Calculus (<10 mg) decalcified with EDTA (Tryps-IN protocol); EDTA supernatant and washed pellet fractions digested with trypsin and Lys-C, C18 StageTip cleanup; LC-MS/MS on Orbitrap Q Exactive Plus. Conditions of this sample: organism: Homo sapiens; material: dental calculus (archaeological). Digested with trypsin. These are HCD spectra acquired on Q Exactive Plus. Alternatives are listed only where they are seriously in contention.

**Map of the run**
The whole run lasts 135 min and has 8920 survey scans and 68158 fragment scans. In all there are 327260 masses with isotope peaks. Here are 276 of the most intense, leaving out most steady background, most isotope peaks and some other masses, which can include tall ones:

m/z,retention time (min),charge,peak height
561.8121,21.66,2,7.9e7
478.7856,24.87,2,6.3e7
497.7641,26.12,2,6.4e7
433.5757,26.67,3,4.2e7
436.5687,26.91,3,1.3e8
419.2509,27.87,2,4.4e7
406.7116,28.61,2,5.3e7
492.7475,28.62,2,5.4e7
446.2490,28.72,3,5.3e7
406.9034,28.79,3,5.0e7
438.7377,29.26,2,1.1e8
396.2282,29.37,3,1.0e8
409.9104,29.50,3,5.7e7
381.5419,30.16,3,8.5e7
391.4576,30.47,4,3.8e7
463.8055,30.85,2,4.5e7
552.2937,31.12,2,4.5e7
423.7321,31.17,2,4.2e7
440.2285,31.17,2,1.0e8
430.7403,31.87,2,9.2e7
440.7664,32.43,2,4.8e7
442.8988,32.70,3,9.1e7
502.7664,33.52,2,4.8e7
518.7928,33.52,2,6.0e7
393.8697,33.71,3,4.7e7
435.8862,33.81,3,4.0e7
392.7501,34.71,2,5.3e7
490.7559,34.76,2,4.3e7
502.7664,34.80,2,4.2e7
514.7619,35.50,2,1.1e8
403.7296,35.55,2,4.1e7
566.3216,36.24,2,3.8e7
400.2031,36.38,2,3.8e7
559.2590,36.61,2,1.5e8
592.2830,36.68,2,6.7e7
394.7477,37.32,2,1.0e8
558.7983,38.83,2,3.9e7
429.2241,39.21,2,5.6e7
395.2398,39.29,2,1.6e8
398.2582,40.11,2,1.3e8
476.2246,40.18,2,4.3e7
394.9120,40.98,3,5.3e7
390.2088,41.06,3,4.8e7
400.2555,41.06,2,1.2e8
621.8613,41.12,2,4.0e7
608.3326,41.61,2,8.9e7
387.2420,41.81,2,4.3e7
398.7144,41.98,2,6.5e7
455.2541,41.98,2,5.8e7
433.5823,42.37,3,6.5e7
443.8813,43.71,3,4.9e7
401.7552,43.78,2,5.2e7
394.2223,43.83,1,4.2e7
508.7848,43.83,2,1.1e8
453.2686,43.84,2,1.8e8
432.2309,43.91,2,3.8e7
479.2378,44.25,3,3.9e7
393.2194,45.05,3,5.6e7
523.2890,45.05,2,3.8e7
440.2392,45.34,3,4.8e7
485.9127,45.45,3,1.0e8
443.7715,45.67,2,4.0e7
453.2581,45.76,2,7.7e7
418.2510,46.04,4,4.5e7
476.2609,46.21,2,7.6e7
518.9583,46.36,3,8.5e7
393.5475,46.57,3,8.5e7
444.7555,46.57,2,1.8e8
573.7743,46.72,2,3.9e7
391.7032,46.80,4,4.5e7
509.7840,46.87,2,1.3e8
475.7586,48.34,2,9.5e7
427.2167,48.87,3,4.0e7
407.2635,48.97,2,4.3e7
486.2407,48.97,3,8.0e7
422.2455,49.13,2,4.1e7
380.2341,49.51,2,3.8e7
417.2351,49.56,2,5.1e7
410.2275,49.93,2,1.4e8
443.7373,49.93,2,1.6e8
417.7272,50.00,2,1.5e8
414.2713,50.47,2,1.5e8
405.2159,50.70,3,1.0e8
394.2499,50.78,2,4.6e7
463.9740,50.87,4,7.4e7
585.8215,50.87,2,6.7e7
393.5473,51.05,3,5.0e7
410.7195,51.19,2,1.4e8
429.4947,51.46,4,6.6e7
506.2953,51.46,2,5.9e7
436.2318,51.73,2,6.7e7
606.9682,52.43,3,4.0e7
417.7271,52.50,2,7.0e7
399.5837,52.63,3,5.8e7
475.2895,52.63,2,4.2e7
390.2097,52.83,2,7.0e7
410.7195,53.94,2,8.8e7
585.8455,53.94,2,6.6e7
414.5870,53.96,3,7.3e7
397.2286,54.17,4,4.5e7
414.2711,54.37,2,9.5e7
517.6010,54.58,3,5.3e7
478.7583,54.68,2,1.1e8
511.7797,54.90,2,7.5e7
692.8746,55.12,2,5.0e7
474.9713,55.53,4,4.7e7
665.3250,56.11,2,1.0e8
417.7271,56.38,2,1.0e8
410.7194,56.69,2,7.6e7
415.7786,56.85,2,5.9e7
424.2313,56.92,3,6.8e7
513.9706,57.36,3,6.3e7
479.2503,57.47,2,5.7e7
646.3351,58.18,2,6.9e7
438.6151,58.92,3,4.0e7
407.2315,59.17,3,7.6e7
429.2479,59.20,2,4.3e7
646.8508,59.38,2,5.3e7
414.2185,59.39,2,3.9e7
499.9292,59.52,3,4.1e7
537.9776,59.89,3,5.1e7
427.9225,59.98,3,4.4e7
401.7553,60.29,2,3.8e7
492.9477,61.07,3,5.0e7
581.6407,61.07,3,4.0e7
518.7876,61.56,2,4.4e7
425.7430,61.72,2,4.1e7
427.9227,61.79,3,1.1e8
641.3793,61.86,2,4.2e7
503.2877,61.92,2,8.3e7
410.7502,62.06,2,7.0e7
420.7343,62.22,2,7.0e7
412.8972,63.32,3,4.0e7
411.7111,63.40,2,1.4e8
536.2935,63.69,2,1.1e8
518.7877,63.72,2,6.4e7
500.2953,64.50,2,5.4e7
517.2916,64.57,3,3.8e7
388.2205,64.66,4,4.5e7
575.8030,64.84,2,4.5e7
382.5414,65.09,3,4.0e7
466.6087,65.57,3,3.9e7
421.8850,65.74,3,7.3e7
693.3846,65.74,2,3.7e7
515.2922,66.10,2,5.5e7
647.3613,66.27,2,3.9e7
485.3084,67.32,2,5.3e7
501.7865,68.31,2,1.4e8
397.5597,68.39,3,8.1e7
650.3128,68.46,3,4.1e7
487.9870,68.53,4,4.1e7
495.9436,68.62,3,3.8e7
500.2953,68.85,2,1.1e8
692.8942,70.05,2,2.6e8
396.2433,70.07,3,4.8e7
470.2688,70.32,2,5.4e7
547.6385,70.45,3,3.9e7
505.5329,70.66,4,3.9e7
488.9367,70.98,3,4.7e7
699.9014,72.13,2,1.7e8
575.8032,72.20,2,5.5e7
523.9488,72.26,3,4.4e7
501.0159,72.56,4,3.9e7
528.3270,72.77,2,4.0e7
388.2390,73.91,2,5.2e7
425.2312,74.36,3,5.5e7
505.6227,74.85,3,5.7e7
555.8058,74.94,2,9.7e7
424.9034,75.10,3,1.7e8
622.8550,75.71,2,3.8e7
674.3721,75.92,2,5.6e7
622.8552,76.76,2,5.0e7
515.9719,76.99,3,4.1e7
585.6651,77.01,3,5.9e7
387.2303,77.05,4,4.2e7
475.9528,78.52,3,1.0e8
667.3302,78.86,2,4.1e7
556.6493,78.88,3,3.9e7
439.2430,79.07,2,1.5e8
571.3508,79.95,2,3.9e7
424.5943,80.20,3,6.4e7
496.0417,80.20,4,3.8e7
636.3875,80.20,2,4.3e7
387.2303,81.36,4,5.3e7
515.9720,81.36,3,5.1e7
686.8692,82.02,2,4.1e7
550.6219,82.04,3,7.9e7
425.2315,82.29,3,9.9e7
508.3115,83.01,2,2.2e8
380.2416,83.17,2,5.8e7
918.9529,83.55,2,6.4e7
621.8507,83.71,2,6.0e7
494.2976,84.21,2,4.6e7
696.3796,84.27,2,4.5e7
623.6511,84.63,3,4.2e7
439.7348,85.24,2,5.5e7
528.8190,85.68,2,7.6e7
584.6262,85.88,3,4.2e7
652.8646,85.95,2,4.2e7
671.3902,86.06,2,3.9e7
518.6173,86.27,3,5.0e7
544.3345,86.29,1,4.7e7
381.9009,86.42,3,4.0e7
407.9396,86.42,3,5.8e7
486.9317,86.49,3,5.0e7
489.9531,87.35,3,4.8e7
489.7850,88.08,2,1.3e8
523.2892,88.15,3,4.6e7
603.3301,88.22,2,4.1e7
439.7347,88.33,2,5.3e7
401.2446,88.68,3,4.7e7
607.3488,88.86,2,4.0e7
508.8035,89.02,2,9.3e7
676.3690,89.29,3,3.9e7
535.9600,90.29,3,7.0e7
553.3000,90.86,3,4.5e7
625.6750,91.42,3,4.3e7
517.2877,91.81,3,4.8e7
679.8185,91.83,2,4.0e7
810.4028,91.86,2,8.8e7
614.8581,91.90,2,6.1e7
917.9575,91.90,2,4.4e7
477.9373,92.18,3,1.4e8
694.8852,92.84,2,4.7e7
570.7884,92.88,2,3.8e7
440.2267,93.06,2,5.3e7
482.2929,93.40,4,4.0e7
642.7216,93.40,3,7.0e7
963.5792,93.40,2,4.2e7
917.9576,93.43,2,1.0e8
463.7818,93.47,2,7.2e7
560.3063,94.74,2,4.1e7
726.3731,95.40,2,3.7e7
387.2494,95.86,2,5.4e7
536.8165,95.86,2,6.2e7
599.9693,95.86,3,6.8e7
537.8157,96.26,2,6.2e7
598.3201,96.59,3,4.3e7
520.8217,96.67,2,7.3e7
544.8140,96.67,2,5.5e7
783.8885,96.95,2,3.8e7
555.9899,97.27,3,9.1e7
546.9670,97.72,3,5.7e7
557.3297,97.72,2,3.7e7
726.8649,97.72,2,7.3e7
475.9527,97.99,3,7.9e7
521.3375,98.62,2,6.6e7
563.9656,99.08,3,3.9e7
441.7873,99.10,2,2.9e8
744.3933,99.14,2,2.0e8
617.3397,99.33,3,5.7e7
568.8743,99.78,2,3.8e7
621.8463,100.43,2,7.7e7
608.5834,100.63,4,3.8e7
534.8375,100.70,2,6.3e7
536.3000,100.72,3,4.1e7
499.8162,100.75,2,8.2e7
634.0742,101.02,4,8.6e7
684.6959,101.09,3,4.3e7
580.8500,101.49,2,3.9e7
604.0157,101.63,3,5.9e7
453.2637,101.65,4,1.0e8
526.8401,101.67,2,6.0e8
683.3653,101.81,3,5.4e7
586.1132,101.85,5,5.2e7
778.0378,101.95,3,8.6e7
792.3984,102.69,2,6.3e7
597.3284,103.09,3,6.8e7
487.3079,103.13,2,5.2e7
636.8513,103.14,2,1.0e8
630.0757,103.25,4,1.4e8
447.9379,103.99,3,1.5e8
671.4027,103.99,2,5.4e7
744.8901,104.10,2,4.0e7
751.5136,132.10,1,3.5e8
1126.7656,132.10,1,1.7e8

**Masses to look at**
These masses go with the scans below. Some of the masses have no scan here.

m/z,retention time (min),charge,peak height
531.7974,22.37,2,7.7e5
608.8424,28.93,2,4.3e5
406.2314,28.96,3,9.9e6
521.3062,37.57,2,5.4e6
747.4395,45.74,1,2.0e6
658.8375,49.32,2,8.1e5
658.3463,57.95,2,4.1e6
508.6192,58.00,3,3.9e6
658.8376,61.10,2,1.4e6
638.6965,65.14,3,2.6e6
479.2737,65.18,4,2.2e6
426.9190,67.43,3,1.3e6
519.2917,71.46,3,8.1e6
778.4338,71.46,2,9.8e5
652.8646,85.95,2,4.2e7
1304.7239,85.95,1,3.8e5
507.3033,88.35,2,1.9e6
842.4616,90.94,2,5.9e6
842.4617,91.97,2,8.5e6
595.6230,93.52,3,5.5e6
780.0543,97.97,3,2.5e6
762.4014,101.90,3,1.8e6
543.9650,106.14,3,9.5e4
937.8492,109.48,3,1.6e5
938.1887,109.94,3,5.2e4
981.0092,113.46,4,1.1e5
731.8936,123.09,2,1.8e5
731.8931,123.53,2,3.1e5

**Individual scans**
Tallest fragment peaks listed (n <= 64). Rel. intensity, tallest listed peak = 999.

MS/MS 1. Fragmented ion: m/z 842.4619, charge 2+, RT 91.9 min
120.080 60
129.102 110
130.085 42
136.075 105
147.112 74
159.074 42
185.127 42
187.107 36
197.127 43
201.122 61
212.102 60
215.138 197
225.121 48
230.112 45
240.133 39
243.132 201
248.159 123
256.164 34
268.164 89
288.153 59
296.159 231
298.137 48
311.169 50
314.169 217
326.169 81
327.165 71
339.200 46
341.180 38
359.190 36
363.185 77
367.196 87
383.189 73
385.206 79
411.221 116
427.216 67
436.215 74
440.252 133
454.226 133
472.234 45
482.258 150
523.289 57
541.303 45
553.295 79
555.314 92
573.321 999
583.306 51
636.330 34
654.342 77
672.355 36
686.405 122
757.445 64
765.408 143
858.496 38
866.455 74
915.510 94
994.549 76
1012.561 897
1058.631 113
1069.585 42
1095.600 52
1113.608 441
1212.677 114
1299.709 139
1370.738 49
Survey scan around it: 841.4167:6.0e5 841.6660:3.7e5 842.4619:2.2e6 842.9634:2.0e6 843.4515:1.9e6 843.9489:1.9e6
Explained peaks:
y1-H2O: 129.102
y1-NH3: 130.085
y1: 147.112
AS internal: 159.074
LA internal: 185.127
SV internal: 187.107
VT internal: 201.122
AAS-H2O internal: 212.102
a2: 215.138
b2-H2O: 225.121
AAS internal: 230.112
b2: 243.132
y2: 248.159
LAA internal: 256.164
SVT internal: 288.153
b3-H2O: 296.159
b3: 314.169
PLD internal: 326.169
PGTA internal: 327.165
ASVT internal: 359.190
y3: 363.185
b4-H2O: 367.196
b4: 385.206
PLDT internal: 427.216
b5-H2O: 454.226
b5: 472.234
b6-H2O: 553.295
y5-H2O: 555.314
y5: 573.321
b7-H2O: 654.342
b7: 672.355
y6: 686.405
y7: 757.445
y8: 858.496
y9: 915.510
y10-H2O: 994.549
y10: 1012.561
y11-H2O: 1095.600
y11: 1113.608
y12: 1212.677
y13: 1299.709
y14: 1370.738
Assignment: ELAASVTPGTALPLDTK 0.99

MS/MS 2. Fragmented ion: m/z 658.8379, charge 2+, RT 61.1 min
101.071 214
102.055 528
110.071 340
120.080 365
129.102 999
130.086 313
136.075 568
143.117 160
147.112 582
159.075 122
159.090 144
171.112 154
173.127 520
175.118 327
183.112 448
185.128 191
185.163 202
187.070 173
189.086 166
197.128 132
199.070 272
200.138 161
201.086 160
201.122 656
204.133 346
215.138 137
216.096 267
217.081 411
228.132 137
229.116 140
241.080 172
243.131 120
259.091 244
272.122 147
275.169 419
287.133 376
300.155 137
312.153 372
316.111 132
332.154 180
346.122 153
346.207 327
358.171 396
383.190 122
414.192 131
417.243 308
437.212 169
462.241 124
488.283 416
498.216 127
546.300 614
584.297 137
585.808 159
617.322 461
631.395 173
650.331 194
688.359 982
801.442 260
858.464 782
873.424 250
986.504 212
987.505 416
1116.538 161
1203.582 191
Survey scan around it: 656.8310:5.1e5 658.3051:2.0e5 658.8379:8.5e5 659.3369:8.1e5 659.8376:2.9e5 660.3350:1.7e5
Explained peaks:
imm(E): 102.055
y1-H2O: 129.102
y1-NH3: 130.086
GL-CO internal: 143.117
y1: 147.112
Q(+0.98)G-CO internal: 159.075
GL internal: 171.112
a2: 173.127
b2-H2O: 183.112
LA internal: 185.128
Q(+0.98)G internal: 187.070
SE-CO internal: 189.086
SE-H2O internal: 199.070
AE internal: 201.086
b2: 201.122
y2: 204.133
SE internal: 217.081
EQ(+0.98)-H2O internal: 241.080
EQ(+0.98) internal: 259.091
AEA internal: 272.122
y3: 275.169
Q(+0.98)GL internal: 300.155
b3-H2O: 312.153
EQ(+0.98)G internal: 316.111
SEQ(+0.98) internal: 346.122
y4: 346.207
y5: 417.243
y6: 488.283
b5-H2O: 498.216
y7: 617.322
y8: 688.359
y9: 801.442
y10: 858.464
y11: 987.505
y12: 1116.538
y13: 1203.582
Assignment: LSEQ(+0.98)GLAEAAAAGK 0.99

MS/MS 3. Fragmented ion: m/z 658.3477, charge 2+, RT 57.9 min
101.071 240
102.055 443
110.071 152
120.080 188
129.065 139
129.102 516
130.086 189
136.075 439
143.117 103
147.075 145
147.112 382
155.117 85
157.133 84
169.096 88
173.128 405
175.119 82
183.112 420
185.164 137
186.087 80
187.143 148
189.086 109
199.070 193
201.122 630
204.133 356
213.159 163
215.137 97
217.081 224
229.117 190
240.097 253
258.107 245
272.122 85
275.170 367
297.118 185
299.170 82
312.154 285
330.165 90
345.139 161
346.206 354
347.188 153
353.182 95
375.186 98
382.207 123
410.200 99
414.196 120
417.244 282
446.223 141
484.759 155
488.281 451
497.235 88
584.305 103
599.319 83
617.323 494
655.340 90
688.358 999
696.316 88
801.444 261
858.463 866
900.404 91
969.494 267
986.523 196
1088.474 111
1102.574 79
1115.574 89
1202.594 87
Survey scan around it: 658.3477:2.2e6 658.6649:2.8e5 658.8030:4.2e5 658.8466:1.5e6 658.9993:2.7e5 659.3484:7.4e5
Compared with scan 2, the neutral mass is about 0.98 Da lighter. Shared peaks include that scan's y3, y4, y5, y6, y7, y8, y9 and y10. Moved by the same mass: scan 2's y11 to 986.523, y12 to 1115.574, y13 to 1202.594.
Explained peaks:
imm(Q): 101.071
imm(E): 102.055
AG internal: 129.065
y1-H2O: 129.102
y1-NH3: 130.086
y1: 147.112
a2: 173.128
b2-H2O: 183.112
QG internal: 186.087
SE-CO internal: 189.086
SE-H2O internal: 199.070
b2: 201.122
y2: 204.133
SE internal: 217.081
EQ-H2O internal: 240.097
EQ internal: 258.107
AEA internal: 272.122
y3: 275.170
QGL internal: 299.170
b3-H2O: 312.154
b3: 330.165
SEQ internal: 345.139
y4: 346.206
y5: 417.244
y11-H2O 2+: 484.759
y6: 488.281
b5-H2O: 497.235
y7: 617.323
y8: 688.358
y9: 801.444
y10: 858.463
y11-NH3: 969.494
y11: 986.523
y12: 1115.574
y13: 1202.594
Assignment: LSEQGLAEAAAAGK 0.99

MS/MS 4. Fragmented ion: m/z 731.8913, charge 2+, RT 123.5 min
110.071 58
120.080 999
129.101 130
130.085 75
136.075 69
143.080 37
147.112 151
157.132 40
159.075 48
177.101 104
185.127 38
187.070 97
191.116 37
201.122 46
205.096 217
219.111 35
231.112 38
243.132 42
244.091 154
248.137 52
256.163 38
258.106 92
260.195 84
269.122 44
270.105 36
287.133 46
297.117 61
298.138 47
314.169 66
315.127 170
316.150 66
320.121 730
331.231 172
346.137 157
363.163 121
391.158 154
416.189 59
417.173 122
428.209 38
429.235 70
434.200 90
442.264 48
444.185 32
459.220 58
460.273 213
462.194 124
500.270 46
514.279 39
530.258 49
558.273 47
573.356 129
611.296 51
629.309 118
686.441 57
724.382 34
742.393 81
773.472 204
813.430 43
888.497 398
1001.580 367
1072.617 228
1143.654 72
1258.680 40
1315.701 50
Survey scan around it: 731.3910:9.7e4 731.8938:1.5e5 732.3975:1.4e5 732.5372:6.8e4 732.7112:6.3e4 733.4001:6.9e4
Explained peaks:
imm(F): 120.080
y1-H2O: 129.101
y1-NH3: 130.085
AA internal: 143.080
y1: 147.112
AL-CO internal: 157.132
DA-CO internal: 159.075
a2: 177.101
AL internal: 185.127
DA internal: 187.070
SL internal: 201.122
b2: 205.096
IE internal: 243.132
GDA internal: 244.091
AAL internal: 256.163
DAA internal: 258.106
y2: 260.195
LDS-H2O internal: 298.138
IEA internal: 314.169
GDAA internal: 315.127
LDS internal: 316.150
b3: 320.121
y3: 331.231
a4: 363.163
b4: 391.158
LDSL internal: 429.235
a5: 434.200
y4-H2O: 442.264
b5-H2O: 444.185
y4: 460.273
b5: 462.194
y5: 573.356
y6: 686.441
y7: 773.472
y8: 888.497
y9: 1001.580
y10: 1072.617
y11: 1143.654
y12: 1258.680
y13: 1315.701
Assignment: FGDAALDSLIEALK 0.99

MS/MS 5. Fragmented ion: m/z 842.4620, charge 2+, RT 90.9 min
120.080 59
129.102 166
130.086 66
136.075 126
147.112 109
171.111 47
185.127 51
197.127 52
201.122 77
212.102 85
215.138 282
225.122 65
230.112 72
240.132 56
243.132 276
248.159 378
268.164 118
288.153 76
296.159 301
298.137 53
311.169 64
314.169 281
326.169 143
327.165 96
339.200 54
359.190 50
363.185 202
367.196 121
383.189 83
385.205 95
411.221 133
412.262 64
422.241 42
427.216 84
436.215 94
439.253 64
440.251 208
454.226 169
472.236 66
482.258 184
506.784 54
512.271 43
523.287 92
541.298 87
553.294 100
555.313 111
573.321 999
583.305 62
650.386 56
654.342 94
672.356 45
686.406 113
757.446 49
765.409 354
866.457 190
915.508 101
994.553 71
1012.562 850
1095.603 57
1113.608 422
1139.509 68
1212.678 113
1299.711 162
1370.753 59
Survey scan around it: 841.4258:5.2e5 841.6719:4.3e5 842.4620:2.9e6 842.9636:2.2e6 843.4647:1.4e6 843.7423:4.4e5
Same precursor as scan 1. Recurring here: that scan's y6, y7, y9, y10, y11, y12, y13 and y14.
Explained peaks:
y1-H2O: 129.102
y1-NH3: 130.086
y1: 147.112
LA internal: 185.127
VT internal: 201.122
AAS-H2O internal: 212.102
a2: 215.138
b2-H2O: 225.122
AAS internal: 230.112
b2: 243.132
y2: 248.159
SVT internal: 288.153
b3-H2O: 296.159
b3: 314.169
PLD internal: 326.169
PGTA internal: 327.165
ASVT internal: 359.190
y3: 363.185
b4-H2O: 367.196
b4: 385.205
PLDT internal: 427.216
LPLD internal: 439.253
PGTAL internal: 440.251
b5-H2O: 454.226
b5: 472.236
y10 2+: 506.784
b6-H2O: 553.294
y5-H2O: 555.313
y5: 573.321
b7-H2O: 654.342
b7: 672.356
y6: 686.406
y7: 757.446
y9: 915.508
y10-H2O: 994.553
y10: 1012.562
y11-H2O: 1095.603
y11: 1113.608
y12: 1212.678
y13: 1299.711
y14: 1370.753
Assignment: ELAASVTPGTALPLDTK 0.99

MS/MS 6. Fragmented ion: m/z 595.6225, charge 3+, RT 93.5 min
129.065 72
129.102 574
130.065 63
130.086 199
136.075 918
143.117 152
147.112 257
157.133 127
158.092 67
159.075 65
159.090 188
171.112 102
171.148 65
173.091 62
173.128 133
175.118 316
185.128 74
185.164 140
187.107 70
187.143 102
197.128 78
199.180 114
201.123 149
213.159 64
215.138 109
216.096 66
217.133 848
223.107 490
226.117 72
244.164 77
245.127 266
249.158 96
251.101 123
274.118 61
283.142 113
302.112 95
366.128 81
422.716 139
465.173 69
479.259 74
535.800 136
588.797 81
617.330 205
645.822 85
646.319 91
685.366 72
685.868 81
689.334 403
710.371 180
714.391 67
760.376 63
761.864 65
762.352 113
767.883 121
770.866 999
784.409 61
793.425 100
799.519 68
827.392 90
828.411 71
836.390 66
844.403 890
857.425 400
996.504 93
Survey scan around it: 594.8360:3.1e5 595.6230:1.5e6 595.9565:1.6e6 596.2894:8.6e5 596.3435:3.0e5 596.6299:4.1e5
Explained peaks:
imm(Y): 136.075
y1-NH3: 158.092
imm(W): 159.090
y1: 175.118
a2: 223.107
b2: 251.101
b3: 366.128
y7 2+: 422.716
YDW internal: 465.173
y8 2+: 479.259
y9 2+: 535.800
y10 2+: 617.330
y11 2+: 710.371
b12 2+: 762.352
y12 2+: 767.883
y7-NH3: 827.392
Assignment: SYDWYLLPAEERSR 0.99

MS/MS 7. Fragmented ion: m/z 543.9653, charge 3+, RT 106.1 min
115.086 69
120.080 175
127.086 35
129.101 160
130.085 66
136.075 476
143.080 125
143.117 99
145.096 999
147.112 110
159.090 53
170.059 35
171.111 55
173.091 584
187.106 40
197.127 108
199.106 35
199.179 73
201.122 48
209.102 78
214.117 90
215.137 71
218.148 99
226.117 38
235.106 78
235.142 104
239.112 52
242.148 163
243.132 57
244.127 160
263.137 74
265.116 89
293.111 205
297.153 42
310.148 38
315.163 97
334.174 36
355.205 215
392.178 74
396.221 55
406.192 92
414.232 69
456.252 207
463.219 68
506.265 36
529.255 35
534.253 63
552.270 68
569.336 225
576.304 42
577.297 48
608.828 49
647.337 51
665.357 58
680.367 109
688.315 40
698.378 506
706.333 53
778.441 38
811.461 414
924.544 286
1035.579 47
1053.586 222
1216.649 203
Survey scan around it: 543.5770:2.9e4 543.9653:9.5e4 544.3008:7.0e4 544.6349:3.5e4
Explained peaks:
AA-CO internal: 115.086
y1-H2O: 129.101
y1-NH3: 130.085
imm(Y): 136.075
AA internal: 143.080
AV-CO internal: 143.117
a2: 145.096
y1: 147.112
AV internal: 171.111
b2: 173.091
LT-H2O internal: 197.127
y2-NH3: 201.122
HA internal: 209.102
AAA internal: 214.117
LT internal: 215.137
y2: 218.148
b3-H2O: 226.117
VY-CO internal: 235.142
TH internal: 239.112
AAV internal: 242.148
EL internal: 243.132
b3: 244.127
VY internal: 263.137
YE-CO internal: 265.116
YE internal: 293.111
b4-H2O: 297.153
THA internal: 310.148
b4: 315.163
AVY internal: 334.174
y3: 355.205
VYE internal: 392.178
b5-H2O: 396.221
YEL internal: 406.192
b5: 414.232
y4: 456.252
AVYE internal: 463.219
y5: 569.336
b6: 577.297
y10 2+: 608.828
y6-H2O: 680.367
y6: 698.378
b7: 706.333
y7: 811.461
y8: 924.544
y9-H2O: 1035.579
y9: 1053.586
y10: 1216.649
Assignment: TAAAVYELIELTHAK 0.99

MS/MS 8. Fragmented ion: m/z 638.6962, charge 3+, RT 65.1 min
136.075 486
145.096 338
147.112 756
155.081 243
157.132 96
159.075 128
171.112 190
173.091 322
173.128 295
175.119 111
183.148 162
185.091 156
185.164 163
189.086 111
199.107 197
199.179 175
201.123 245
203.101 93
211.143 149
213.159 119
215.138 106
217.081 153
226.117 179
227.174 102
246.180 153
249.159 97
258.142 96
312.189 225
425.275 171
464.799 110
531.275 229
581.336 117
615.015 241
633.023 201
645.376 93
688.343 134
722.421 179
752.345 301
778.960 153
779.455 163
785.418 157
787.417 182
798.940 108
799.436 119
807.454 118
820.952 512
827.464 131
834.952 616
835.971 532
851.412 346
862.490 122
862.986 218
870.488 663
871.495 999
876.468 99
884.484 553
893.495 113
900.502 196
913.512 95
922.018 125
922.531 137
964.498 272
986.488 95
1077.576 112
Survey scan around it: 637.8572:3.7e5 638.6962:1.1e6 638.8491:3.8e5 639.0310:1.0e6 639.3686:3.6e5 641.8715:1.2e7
Explained peaks:
a2: 145.096
y1: 147.112
b2-H2O: 155.081
AV internal: 171.112
b2: 173.091
y3 2+: 173.128
VL-CO internal: 185.164
VL internal: 213.159
IT internal: 215.138
b3-H2O: 226.117
y2: 246.180
y9 2+: 464.799
y16 3+: 581.336
y17 3+: 615.015
p-NH3 3+: 633.023
y13 2+: 722.421
y14 2+: 778.960
y14 2+ isotope: 779.455
b15 2+: 785.418
y15-NH3 2+: 827.464
b16 2+: 834.952
y15 2+: 835.971
y16-H2O 2+: 862.490
y16-NH3 2+: 862.986
y16 2+: 871.495
b17 2+: 884.484
y17-NH3 2+: 913.512
y17 2+: 922.018
b9: 986.488
Assignment: ATANITREEAVLRSGVVK 0.99

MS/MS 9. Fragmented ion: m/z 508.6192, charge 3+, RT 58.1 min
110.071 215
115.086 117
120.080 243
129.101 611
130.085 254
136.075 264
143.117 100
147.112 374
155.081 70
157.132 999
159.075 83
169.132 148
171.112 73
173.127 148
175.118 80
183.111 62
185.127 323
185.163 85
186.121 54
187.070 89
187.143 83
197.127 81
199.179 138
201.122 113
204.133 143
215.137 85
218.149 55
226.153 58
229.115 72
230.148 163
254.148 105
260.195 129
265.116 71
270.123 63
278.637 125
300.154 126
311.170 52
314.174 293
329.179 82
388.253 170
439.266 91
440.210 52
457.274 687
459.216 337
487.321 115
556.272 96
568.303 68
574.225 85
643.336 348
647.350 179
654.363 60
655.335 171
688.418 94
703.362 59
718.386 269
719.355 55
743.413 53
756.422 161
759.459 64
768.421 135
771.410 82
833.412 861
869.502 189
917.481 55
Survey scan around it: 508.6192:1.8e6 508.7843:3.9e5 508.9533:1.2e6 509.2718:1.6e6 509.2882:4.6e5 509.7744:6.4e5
Explained peaks:
y1-H2O: 129.101
y1-NH3: 130.085
y1: 147.112
y2-H2O: 186.121
y2: 204.133
b2: 230.148
PGV internal: 254.148
b5-NH3 2+: 270.123
b5 2+: 278.637
IGE internal: 300.154
NPV internal: 311.170
y5: 457.274
b4: 459.216
b5: 556.272
y6-H2O: 568.303
y7: 643.336
b6: 655.335
y8: 756.422
b7: 768.421
y9: 869.502
Assignment: TKN(+0.98)NPVLIGEPGVGK 0.55; else TKNN(+0.98)PVLIGEPGVGK 0.45
The peaks do not settle the modification site.

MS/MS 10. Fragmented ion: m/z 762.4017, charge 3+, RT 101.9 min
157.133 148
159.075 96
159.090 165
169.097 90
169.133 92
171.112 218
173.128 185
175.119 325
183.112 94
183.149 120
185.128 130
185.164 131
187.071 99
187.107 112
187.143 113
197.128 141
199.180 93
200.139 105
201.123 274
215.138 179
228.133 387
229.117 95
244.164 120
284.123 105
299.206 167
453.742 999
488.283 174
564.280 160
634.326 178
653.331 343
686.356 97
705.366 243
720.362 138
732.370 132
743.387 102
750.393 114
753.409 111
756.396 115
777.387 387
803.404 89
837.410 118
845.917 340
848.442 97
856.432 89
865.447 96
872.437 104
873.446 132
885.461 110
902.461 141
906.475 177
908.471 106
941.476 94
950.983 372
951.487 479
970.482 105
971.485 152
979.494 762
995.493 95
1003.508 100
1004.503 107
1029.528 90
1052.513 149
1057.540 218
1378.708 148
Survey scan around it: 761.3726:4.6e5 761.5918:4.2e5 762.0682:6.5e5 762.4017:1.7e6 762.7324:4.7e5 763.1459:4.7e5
Explained peaks:
AI-CO internal: 157.133
DA-CO internal: 159.075
b2: 171.112
y1: 175.119
AI internal: 185.128
DA internal: 187.071
a3: 200.139
LD-CO internal: 201.123
b3: 228.133
LD internal: 229.117
y7 2+: 453.742
y4: 488.283
y18 3+: 686.356
y19 3+: 705.366
y12 2+: 720.362
y13 2+: 777.387
y14-NH3 2+: 837.410
y14 2+: 845.917
y15 2+: 902.461
y7: 906.475
y16 2+: 950.983
y16 2+ isotope: 951.487
y17-H2O 2+: 970.482
y17 2+: 979.494
y19 2+: 1057.540
b14: 1378.708
Assignment: GLGVGPLHNAAYLDFRDAIER as its M+1 isotope 0.99

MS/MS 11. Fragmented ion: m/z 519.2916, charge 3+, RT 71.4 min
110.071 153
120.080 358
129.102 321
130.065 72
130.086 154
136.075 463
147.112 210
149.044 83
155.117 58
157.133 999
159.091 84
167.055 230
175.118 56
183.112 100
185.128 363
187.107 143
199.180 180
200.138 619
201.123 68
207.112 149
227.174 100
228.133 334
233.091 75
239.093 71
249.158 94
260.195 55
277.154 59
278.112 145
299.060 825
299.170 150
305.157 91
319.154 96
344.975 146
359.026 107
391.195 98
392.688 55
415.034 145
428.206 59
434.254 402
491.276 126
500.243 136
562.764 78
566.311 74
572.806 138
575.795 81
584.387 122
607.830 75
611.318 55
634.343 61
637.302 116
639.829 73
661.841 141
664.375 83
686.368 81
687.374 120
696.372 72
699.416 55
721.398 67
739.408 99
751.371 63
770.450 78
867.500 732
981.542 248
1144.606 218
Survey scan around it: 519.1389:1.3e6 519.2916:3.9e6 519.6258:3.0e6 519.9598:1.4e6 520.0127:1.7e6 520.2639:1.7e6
Explained peaks:
y1-H2O: 129.102
y1-NH3: 130.086
imm(Y): 136.075
y1: 147.112
a2: 157.133
b2: 185.128
LN-CO internal: 200.138
LN internal: 228.133
IY-CO internal: 249.158
y2: 260.195
IY internal: 277.154
YN internal: 278.112
b3: 299.170
NIY internal: 391.195
y8 2+: 434.254
y9 2+: 491.276
y10 2+: 572.806
y5: 584.387
b12-H2O 2+: 639.829
y12 2+: 686.368
b13-H2O 2+: 696.372
y6: 699.416
y7: 770.450
y8: 867.500
y9: 981.542
y10: 1144.606
Assignment: ALNIYNPADRPALK 0.99

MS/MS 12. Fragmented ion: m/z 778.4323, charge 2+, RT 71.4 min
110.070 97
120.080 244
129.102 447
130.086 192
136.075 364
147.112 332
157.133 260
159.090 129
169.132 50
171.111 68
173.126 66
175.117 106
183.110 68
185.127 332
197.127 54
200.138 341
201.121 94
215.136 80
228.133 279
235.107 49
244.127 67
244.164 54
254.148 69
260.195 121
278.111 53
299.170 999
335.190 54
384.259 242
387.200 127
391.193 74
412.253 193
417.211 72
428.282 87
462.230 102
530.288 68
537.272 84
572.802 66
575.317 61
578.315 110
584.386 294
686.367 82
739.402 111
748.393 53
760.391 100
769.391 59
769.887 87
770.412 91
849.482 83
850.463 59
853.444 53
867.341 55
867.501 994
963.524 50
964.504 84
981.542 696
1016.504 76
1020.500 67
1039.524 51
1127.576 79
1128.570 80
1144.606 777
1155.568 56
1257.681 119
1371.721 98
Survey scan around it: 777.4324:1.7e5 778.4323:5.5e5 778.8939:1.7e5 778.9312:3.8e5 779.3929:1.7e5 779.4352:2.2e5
The same neutral mass as scan 11, at another charge and at about the same time. The peaks in common include that scan's y1, y2, y5, y8, y9, y10, y10 2+ and y12 2+.
Explained peaks:
y1-H2O: 129.102
y1-NH3: 130.086
imm(Y): 136.075
y1: 147.112
a2: 157.133
b2: 185.127
LN-CO internal: 200.138
LN internal: 228.133
y2: 260.195
YN internal: 278.111
b3: 299.170
a4: 384.259
NIY internal: 391.193
b4: 412.253
y4: 428.282
PADRP internal: 537.272
y10 2+: 572.802
b5: 575.317
y5: 584.386
y12 2+: 686.367
b7-NH3: 769.391
y8-H2O: 849.482
y8-NH3: 850.463
y8: 867.501
y9-H2O: 963.524
y9-NH3: 964.504
y9: 981.542
y10-NH3: 1127.576
b10: 1128.570
y10: 1144.606
y11: 1257.681
y12: 1371.721
Assignment: ALNIYNPADRPALK 0.99

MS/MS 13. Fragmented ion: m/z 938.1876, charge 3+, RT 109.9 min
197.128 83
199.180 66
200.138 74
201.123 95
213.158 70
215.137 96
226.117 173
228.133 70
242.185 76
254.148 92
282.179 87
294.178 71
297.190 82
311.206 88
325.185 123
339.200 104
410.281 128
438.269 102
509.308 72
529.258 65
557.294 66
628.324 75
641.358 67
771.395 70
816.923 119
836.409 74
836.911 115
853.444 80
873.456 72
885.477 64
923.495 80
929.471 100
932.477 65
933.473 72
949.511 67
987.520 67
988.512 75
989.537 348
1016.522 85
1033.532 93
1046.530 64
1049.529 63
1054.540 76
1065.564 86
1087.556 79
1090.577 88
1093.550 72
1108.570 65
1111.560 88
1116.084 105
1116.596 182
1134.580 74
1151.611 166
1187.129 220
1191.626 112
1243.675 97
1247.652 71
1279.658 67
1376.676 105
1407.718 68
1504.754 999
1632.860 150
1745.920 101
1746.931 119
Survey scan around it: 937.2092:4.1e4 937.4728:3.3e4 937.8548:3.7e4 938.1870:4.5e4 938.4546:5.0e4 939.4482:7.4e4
Explained peaks:
TI-H2O internal: 197.128
IV internal: 213.158
TI internal: 215.137
GPA internal: 226.117
LK internal: 242.185
b3: 254.148
PAL internal: 282.179
a4: 297.190
b4: 325.185
GPAL internal: 339.200
b5: 438.269
b6: 509.308
y15 2+: 816.923
b10-NH3: 836.409
b10: 853.444
y16 2+: 873.456
y26 3+: 885.477
b11-NH3: 949.511
y9: 989.537
y10: 1090.577
y21 2+: 1116.084
y22 2+: 1151.611
y23 2+: 1187.129
y11: 1191.626
y24 2+: 1243.675
y13: 1407.718
y14: 1504.754
y15: 1632.860
y16: 1745.920
y16 isotope: 1746.931
Assignment: VGPALAAGN(+0.98)TIVLKPSETTPESALVFAR as its M+2 isotope 0.90

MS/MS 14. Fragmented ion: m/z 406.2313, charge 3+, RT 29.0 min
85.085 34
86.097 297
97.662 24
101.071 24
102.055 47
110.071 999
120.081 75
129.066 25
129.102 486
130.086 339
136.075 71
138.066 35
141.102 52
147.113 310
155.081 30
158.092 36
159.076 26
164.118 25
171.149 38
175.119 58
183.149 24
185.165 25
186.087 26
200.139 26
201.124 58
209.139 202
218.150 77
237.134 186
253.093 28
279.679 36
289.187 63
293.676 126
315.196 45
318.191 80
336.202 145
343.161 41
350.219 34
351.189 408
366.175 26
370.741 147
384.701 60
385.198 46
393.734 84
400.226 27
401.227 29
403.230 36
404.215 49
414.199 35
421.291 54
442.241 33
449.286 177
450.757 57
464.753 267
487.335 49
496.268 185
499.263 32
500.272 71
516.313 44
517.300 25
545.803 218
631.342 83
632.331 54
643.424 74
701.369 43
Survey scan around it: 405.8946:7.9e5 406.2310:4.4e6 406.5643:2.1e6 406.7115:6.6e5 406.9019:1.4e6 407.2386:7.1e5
Explained peaks:
imm(L/I): 86.097
imm(H): 110.071
y1-H2O: 129.102
y1-NH3: 130.086
y1: 147.113
NA-CO internal: 158.092
NA internal: 186.087
y2-H2O: 200.139
y2-NH3: 201.124
a2: 209.139
y2: 218.150
b2: 237.134
HD internal: 253.093
y3: 289.187
b5 2+: 293.676
b3-H2O: 318.191
b3: 336.202
DIN internal: 343.161
VLH internal: 350.219
b6 2+: 351.189
LHD internal: 366.175
y7 2+: 384.701
p-H2O 3+: 400.226
y4: 403.230
DINA internal: 414.199
a4: 421.291
b4: 449.286
b8 2+: 464.753
b9 2+: 500.272
y5: 516.313
y6: 631.342
b6: 701.369
Assignment: HVVLHDINAAK 0.99

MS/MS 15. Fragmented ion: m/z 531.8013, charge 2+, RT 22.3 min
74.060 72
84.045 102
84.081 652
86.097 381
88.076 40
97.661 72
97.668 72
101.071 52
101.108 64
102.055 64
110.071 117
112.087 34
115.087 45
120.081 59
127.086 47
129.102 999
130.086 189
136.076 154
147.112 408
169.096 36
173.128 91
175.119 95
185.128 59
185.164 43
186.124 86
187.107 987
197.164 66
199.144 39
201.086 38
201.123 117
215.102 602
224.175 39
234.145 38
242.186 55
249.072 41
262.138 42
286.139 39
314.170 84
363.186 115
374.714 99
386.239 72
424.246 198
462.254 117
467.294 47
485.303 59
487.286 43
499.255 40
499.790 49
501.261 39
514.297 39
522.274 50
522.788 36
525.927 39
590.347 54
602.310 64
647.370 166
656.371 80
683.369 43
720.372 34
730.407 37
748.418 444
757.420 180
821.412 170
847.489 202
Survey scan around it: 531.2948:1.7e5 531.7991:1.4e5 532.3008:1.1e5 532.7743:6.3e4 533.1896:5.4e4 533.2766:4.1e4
Explained peaks:
imm(T): 74.060
imm(K-NH3): 84.081
imm(K): 101.108
y1-H2O: 129.102
y1-NH3: 130.086
y1: 147.112
VT-CO internal: 173.128
GK internal: 186.124
a2: 187.107
VV internal: 199.144
VT internal: 201.123
b2: 215.102
y2: 262.138
b3: 314.170
y3: 363.186
y7 2+: 374.714
VTGK internal: 386.239
y8 2+: 424.246
y4: 462.254
y5: 590.347
y6: 647.370
y7-H2O: 730.407
y7: 748.418
y8: 847.489
Assignment: DVVTGKVTDK as its M+1 isotope 0.90

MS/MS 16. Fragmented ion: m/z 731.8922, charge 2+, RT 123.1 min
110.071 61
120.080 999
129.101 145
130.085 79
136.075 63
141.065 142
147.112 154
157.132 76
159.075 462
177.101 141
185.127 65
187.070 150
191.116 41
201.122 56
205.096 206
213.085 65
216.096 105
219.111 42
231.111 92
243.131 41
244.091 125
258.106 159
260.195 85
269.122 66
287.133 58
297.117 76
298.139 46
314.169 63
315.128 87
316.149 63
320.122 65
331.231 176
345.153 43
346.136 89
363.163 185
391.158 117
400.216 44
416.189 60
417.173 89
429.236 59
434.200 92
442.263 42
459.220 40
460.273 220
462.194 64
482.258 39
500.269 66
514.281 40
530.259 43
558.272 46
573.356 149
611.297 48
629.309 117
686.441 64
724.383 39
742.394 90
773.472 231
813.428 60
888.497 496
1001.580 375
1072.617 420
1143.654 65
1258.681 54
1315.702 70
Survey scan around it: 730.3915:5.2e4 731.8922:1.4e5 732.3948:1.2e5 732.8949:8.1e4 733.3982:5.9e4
Same precursor as scan 4 and at about the same time. Shared peaks include scan 4's y6, y7, y8, y9, y10, y11, y12 and y13.
Explained peaks:
imm(F): 120.080
y1-H2O: 129.101
y1-NH3: 130.085
y1: 147.112
AL-CO internal: 157.132
DA-CO internal: 159.075
a2: 177.101
AL internal: 185.127
DA internal: 187.070
SL internal: 201.122
b2: 205.096
IE internal: 243.131
GDA internal: 244.091
DAA internal: 258.106
y2: 260.195
LDS-H2O internal: 298.139
IEA internal: 314.169
GDAA internal: 315.128
LDS internal: 316.149
b3: 320.122
y3: 331.231
a4: 363.163
b4: 391.158
a5: 434.200
y4-H2O: 442.263
y4: 460.273
b5: 462.194
y5: 573.356
y6: 686.441
y7: 773.472
y8: 888.497
y9: 1001.580
y10: 1072.617
y11: 1143.654
y12: 1258.681
y13: 1315.702
Assignment: FGDAALDSLIEALK 0.99

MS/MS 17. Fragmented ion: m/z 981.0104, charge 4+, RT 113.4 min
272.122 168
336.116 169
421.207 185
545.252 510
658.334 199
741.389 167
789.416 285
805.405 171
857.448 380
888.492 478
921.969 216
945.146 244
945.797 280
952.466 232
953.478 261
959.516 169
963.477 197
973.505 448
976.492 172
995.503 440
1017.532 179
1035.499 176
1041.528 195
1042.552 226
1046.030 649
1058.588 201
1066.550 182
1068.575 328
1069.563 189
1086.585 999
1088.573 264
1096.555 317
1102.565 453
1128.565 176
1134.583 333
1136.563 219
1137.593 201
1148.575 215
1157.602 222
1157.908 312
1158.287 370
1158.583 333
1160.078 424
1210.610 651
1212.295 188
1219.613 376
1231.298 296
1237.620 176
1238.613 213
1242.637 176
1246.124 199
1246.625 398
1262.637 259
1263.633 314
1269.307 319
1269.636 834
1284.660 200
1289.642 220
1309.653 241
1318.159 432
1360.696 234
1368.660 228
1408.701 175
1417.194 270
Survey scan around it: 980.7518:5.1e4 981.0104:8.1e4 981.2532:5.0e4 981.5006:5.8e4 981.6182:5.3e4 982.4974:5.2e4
Explained peaks:
DGY internal: 336.116
b15-H2O 2+: 741.389
b7: 789.416
y15 2+: 857.448
b8: 888.492
y16 2+: 921.969
y26 3+: 945.146
y8: 973.505
y17 2+: 995.503
y18 2+: 1046.030
a10: 1058.588
b10-H2O: 1068.575
b10-NH3: 1069.563
b10: 1086.585
y19 2+: 1102.565
y32 3+: 1157.602
y20 2+: 1160.078
y21 2+: 1210.610
y22-NH3 2+: 1237.620
y11-H2O: 1242.637
y22 2+: 1246.124
y22 2+ isotope: 1246.625
y35 3+: 1269.307
y35 3+ isotope: 1269.636
y23 2+: 1289.642
y24-NH3 2+: 1309.653
y24 2+: 1318.159
y25 2+: 1368.660
y26-NH3 2+: 1408.701
y26 2+: 1417.194
Assignment: LDGYALRVPTPTGSATDLTFEAPRETSVEEINEIVK as its M+2 isotope 0.90

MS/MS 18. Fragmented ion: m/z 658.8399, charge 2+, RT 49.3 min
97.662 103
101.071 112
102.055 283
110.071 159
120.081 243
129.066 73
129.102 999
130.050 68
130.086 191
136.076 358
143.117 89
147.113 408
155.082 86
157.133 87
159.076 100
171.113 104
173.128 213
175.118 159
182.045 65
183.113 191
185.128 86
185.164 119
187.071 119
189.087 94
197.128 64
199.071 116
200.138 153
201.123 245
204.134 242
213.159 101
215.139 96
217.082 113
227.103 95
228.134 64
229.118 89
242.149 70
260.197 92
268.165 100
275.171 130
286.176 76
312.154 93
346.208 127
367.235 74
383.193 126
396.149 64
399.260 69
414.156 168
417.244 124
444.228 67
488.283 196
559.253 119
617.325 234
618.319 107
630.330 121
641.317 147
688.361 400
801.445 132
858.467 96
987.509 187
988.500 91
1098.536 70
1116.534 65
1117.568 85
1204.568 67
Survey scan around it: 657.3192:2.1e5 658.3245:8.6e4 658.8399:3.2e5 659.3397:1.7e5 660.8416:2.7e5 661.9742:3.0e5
The same precursor as scan 2, but 12 min earlier. Recurring here: scan 2's y4, y5, y6, y7, y8, y9, y10 and y11.
Explained peaks:
imm(E): 102.055
y1-H2O: 129.102
y1-NH3: 130.086
y1: 147.113
a2: 173.128
b2-H2O: 183.113
b2: 201.123
y2: 204.134
GLA internal: 242.149
y3: 275.171
b3-H2O: 312.154
y4: 346.208
y5: 417.244
y6: 488.283
y7: 617.325
y8: 688.361
y9: 801.445
y10: 858.467
y11: 987.509
y12-H2O: 1098.536
Assignment: LSEQ(+0.98)GLAEAAAAGK 0.99

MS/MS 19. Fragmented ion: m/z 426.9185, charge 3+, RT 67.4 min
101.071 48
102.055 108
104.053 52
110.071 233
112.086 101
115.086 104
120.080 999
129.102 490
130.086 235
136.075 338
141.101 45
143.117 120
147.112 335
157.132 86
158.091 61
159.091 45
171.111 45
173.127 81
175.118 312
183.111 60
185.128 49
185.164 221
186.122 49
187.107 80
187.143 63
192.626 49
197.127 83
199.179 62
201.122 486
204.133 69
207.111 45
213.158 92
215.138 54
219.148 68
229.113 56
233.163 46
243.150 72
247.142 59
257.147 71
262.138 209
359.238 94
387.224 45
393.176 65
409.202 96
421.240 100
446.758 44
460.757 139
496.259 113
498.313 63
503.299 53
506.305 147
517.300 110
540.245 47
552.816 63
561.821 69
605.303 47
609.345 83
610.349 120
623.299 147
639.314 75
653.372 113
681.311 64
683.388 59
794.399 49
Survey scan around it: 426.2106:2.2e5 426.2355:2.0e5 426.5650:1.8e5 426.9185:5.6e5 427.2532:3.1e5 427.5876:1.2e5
Explained peaks:
imm(E): 102.055
imm(R-NH3): 112.086
imm(F): 120.080
y1-NH3: 158.091
y1: 175.118
b3 2+: 192.626
b4 2+: 257.147
y3: 359.238
b6 2+: 387.224
p-NH3 3+: 421.240
b7 2+: 460.757
b4-NH3: 496.259
y4: 506.305
b8 2+: 517.300
b9 2+: 552.816
y9 2+: 561.821
b5-NH3: 609.345
y5: 653.372
Assignment: RAREIFFLAR 0.99

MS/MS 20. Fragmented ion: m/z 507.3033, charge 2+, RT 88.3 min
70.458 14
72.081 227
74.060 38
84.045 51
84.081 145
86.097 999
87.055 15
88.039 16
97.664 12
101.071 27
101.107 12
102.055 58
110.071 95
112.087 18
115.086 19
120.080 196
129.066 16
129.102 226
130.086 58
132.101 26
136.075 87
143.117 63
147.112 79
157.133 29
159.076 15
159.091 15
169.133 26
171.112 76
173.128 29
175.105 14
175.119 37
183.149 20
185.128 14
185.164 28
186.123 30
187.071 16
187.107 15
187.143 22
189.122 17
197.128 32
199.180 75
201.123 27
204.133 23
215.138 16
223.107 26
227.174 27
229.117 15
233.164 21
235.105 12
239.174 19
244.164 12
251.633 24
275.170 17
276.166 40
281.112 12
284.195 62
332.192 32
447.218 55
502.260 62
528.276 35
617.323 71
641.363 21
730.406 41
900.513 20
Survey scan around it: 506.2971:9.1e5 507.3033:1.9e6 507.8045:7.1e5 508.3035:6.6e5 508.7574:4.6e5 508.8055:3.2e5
Explained peaks:
imm(K-NH3): 84.081
imm(L/I): 86.097
GA-CO internal: 101.071
imm(K): 101.107
GA internal: 129.066
y1-H2O: 129.102
y1-NH3: 130.086
a2: 143.117
y1: 147.112
b2: 171.112
y2-H2O: 186.123
y2-NH3: 187.107
LL-CO internal: 199.180
LN(+0.98)-CO internal: 201.123
y2: 204.133
LL internal: 227.174
LN(+0.98) internal: 229.117
y3: 275.170
b3: 284.195
y4: 332.192
y5: 447.218
y7: 617.323
y8: 730.406
y10: 900.513
Assignment: IGLLGLN(+0.98)GAGK 0.99

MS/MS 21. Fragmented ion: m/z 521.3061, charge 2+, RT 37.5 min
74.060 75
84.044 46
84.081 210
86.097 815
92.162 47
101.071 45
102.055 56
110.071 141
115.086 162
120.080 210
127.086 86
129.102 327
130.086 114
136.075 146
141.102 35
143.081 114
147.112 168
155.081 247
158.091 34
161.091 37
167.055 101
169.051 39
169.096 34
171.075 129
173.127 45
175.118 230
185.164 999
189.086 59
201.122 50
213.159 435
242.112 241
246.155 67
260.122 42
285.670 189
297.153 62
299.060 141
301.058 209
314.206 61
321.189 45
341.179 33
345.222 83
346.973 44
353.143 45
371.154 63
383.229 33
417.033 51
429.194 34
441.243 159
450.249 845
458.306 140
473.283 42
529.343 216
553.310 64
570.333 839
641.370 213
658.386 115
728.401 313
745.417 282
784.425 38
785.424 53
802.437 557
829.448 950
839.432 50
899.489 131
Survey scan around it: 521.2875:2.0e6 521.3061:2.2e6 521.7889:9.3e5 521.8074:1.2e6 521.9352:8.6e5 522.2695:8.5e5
Explained peaks:
imm(T): 74.060
imm(Q-NH3): 84.044
imm(L/I): 86.097
imm(Q): 101.071
AP-CO internal: 141.102
y1-NH3: 158.091
TS-CO internal: 161.091
AP internal: 169.096
TS-H2O internal: 171.075
VT-CO internal: 173.127
y1: 175.118
a2: 185.164
TS internal: 189.086
VT internal: 201.122
b2: 213.159
TSA-H2O internal: 242.112
TSA internal: 260.122
y5 2+: 285.670
PAQ internal: 297.153
b3: 314.206
y6 2+: 321.189
b4-H2O: 383.229
y4: 473.283
y5-NH3: 553.310
y5: 570.333
y6: 641.370
y7: 728.401
y8: 829.448
Assignment: LVTSAPAQVR 0.99

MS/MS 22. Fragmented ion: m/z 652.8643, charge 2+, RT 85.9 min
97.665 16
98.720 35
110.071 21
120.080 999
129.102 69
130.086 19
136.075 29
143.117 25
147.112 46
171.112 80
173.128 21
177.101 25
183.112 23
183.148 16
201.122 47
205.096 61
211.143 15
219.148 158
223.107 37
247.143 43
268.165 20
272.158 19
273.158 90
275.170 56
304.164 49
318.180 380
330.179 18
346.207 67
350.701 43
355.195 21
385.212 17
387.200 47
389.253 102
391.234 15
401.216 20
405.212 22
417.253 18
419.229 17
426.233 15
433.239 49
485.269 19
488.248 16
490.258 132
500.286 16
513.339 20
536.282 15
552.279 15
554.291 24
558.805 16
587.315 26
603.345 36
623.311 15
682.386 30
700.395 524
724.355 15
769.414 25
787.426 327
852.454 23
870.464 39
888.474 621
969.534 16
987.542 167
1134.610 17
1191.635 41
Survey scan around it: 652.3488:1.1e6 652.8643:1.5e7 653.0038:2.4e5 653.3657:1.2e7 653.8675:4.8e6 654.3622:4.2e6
Explained peaks:
imm(F): 120.080
y1-H2O: 129.102
y1-NH3: 130.086
a2: 143.117
y1: 147.112
b2: 171.112
GF-CO internal: 177.101
PL-CO internal: 183.148
y2-NH3: 201.122
GF internal: 205.096
PL internal: 211.143
FV-CO internal: 219.148
FV internal: 247.143
PLG internal: 268.165
y3: 275.170
GFV internal: 304.164
b3: 318.180
y4: 346.207
y8 2+: 350.701
SPLG internal: 355.195
y9-H2O 2+: 385.212
GFVT internal: 405.212
PLGSA internal: 426.233
y5: 433.239
y11-H2O 2+: 485.269
y6: 490.258
b5-H2O: 500.286
y12-H2O 2+: 558.805
b6-H2O: 587.315
y7: 603.345
y8-H2O: 682.386
y8: 700.395
y9-H2O: 769.414
y9: 787.426
y10-H2O: 870.464
y10: 888.474
y11-H2O: 969.534
y11: 987.542
y12: 1134.610
y13: 1191.635
Assignment: LGFVTSPLGSAGAK 0.99

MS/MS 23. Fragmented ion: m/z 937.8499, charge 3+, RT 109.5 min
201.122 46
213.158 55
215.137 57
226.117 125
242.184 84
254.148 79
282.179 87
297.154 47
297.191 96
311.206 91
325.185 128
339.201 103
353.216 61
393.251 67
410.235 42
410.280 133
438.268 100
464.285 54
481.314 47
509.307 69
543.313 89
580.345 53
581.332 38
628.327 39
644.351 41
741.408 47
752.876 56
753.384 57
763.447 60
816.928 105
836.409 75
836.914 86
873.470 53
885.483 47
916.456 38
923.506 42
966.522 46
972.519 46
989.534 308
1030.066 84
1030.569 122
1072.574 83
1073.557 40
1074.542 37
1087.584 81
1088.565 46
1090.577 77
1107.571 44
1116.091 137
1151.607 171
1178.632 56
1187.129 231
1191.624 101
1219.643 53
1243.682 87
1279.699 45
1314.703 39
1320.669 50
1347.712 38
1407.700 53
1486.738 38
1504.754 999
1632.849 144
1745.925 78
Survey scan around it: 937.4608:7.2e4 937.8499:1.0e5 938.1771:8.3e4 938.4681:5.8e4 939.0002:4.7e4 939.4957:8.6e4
Explained peaks:
IV internal: 213.158
TI internal: 215.137
GPA internal: 226.117
LK internal: 242.184
b3: 254.148
PAL internal: 282.179
a4: 297.191
b4: 325.185
GPAL internal: 339.201
PALA internal: 353.216
b5: 438.268
a6: 481.314
b6: 509.307
b7: 580.345
y14 2+: 752.876
y14 2+ isotope: 753.384
y7: 763.447
y15 2+: 816.928
b10-NH3: 836.409
y16 2+: 873.470
y26 3+: 885.483
b11: 966.522
y9-NH3: 972.519
y9: 989.534
y19 2+: 1030.066
y19 2+ isotope: 1030.569
y10-H2O: 1072.574
y10-NH3: 1073.557
y20 2+: 1087.584
y10: 1090.577
y21-NH3 2+: 1107.571
y21 2+: 1116.091
y22 2+: 1151.607
y23 2+: 1187.129
y11: 1191.624
y24 2+: 1243.682
y12: 1320.669
y27-NH3 2+: 1347.712
y13: 1407.700
y14-H2O: 1486.738
y14: 1504.754
y15: 1632.849
y16: 1745.925
Assignment: VGPALAAGN(+0.98)TIVLKPSETTPESALVFAR as its M+1 isotope 0.90

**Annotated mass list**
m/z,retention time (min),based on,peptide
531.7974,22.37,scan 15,DVVTGKVTDK as its M+1 isotope
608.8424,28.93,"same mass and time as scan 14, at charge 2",HVVLHDINAAK
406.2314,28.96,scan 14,HVVLHDINAAK
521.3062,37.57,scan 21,LVTSAPAQVR
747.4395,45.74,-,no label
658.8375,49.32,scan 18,LSEQ(+0.98)GLAEAAAAGK
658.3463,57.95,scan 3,LSEQGLAEAAAAGK
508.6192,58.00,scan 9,TKN(+0.98)NPVLIGEPGVGK (site uncertain)
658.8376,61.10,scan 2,LSEQ(+0.98)GLAEAAAAGK
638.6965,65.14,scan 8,ATANITREEAVLRSGVVK
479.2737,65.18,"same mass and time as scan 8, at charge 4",ATANITREEAVLRSGVVK
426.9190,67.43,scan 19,RAREIFFLAR
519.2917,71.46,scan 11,ALNIYNPADRPALK
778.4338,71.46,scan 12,ALNIYNPADRPALK
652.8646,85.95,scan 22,LGFVTSPLGSAGAK
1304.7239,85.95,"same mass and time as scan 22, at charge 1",LGFVTSPLGSAGAK
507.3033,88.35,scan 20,IGLLGLN(+0.98)GAGK
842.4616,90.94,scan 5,ELAASVTPGTALPLDTK
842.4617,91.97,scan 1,ELAASVTPGTALPLDTK
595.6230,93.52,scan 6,SYDWYLLPAEERSR
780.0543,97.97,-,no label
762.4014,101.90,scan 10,GLGVGPLHNAAYLDFRDAIER as its M+1 isotope
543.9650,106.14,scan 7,TAAAVYELIELTHAK
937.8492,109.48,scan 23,VGPALAAGN(+0.98)TIVLKPSETTPESALVFAR as its M+1 isotope
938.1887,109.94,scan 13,VGPALAAGN(+0.98)TIVLKPSETTPESALVFAR as its M+2 isotope
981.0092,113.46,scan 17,LDGYALRVPTPTGSATDLTFEAPRETSVEEINEIVK as its M+2 isotope
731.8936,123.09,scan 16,FGDAALDSLIEALK
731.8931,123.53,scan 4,FGDAALDSLIEALK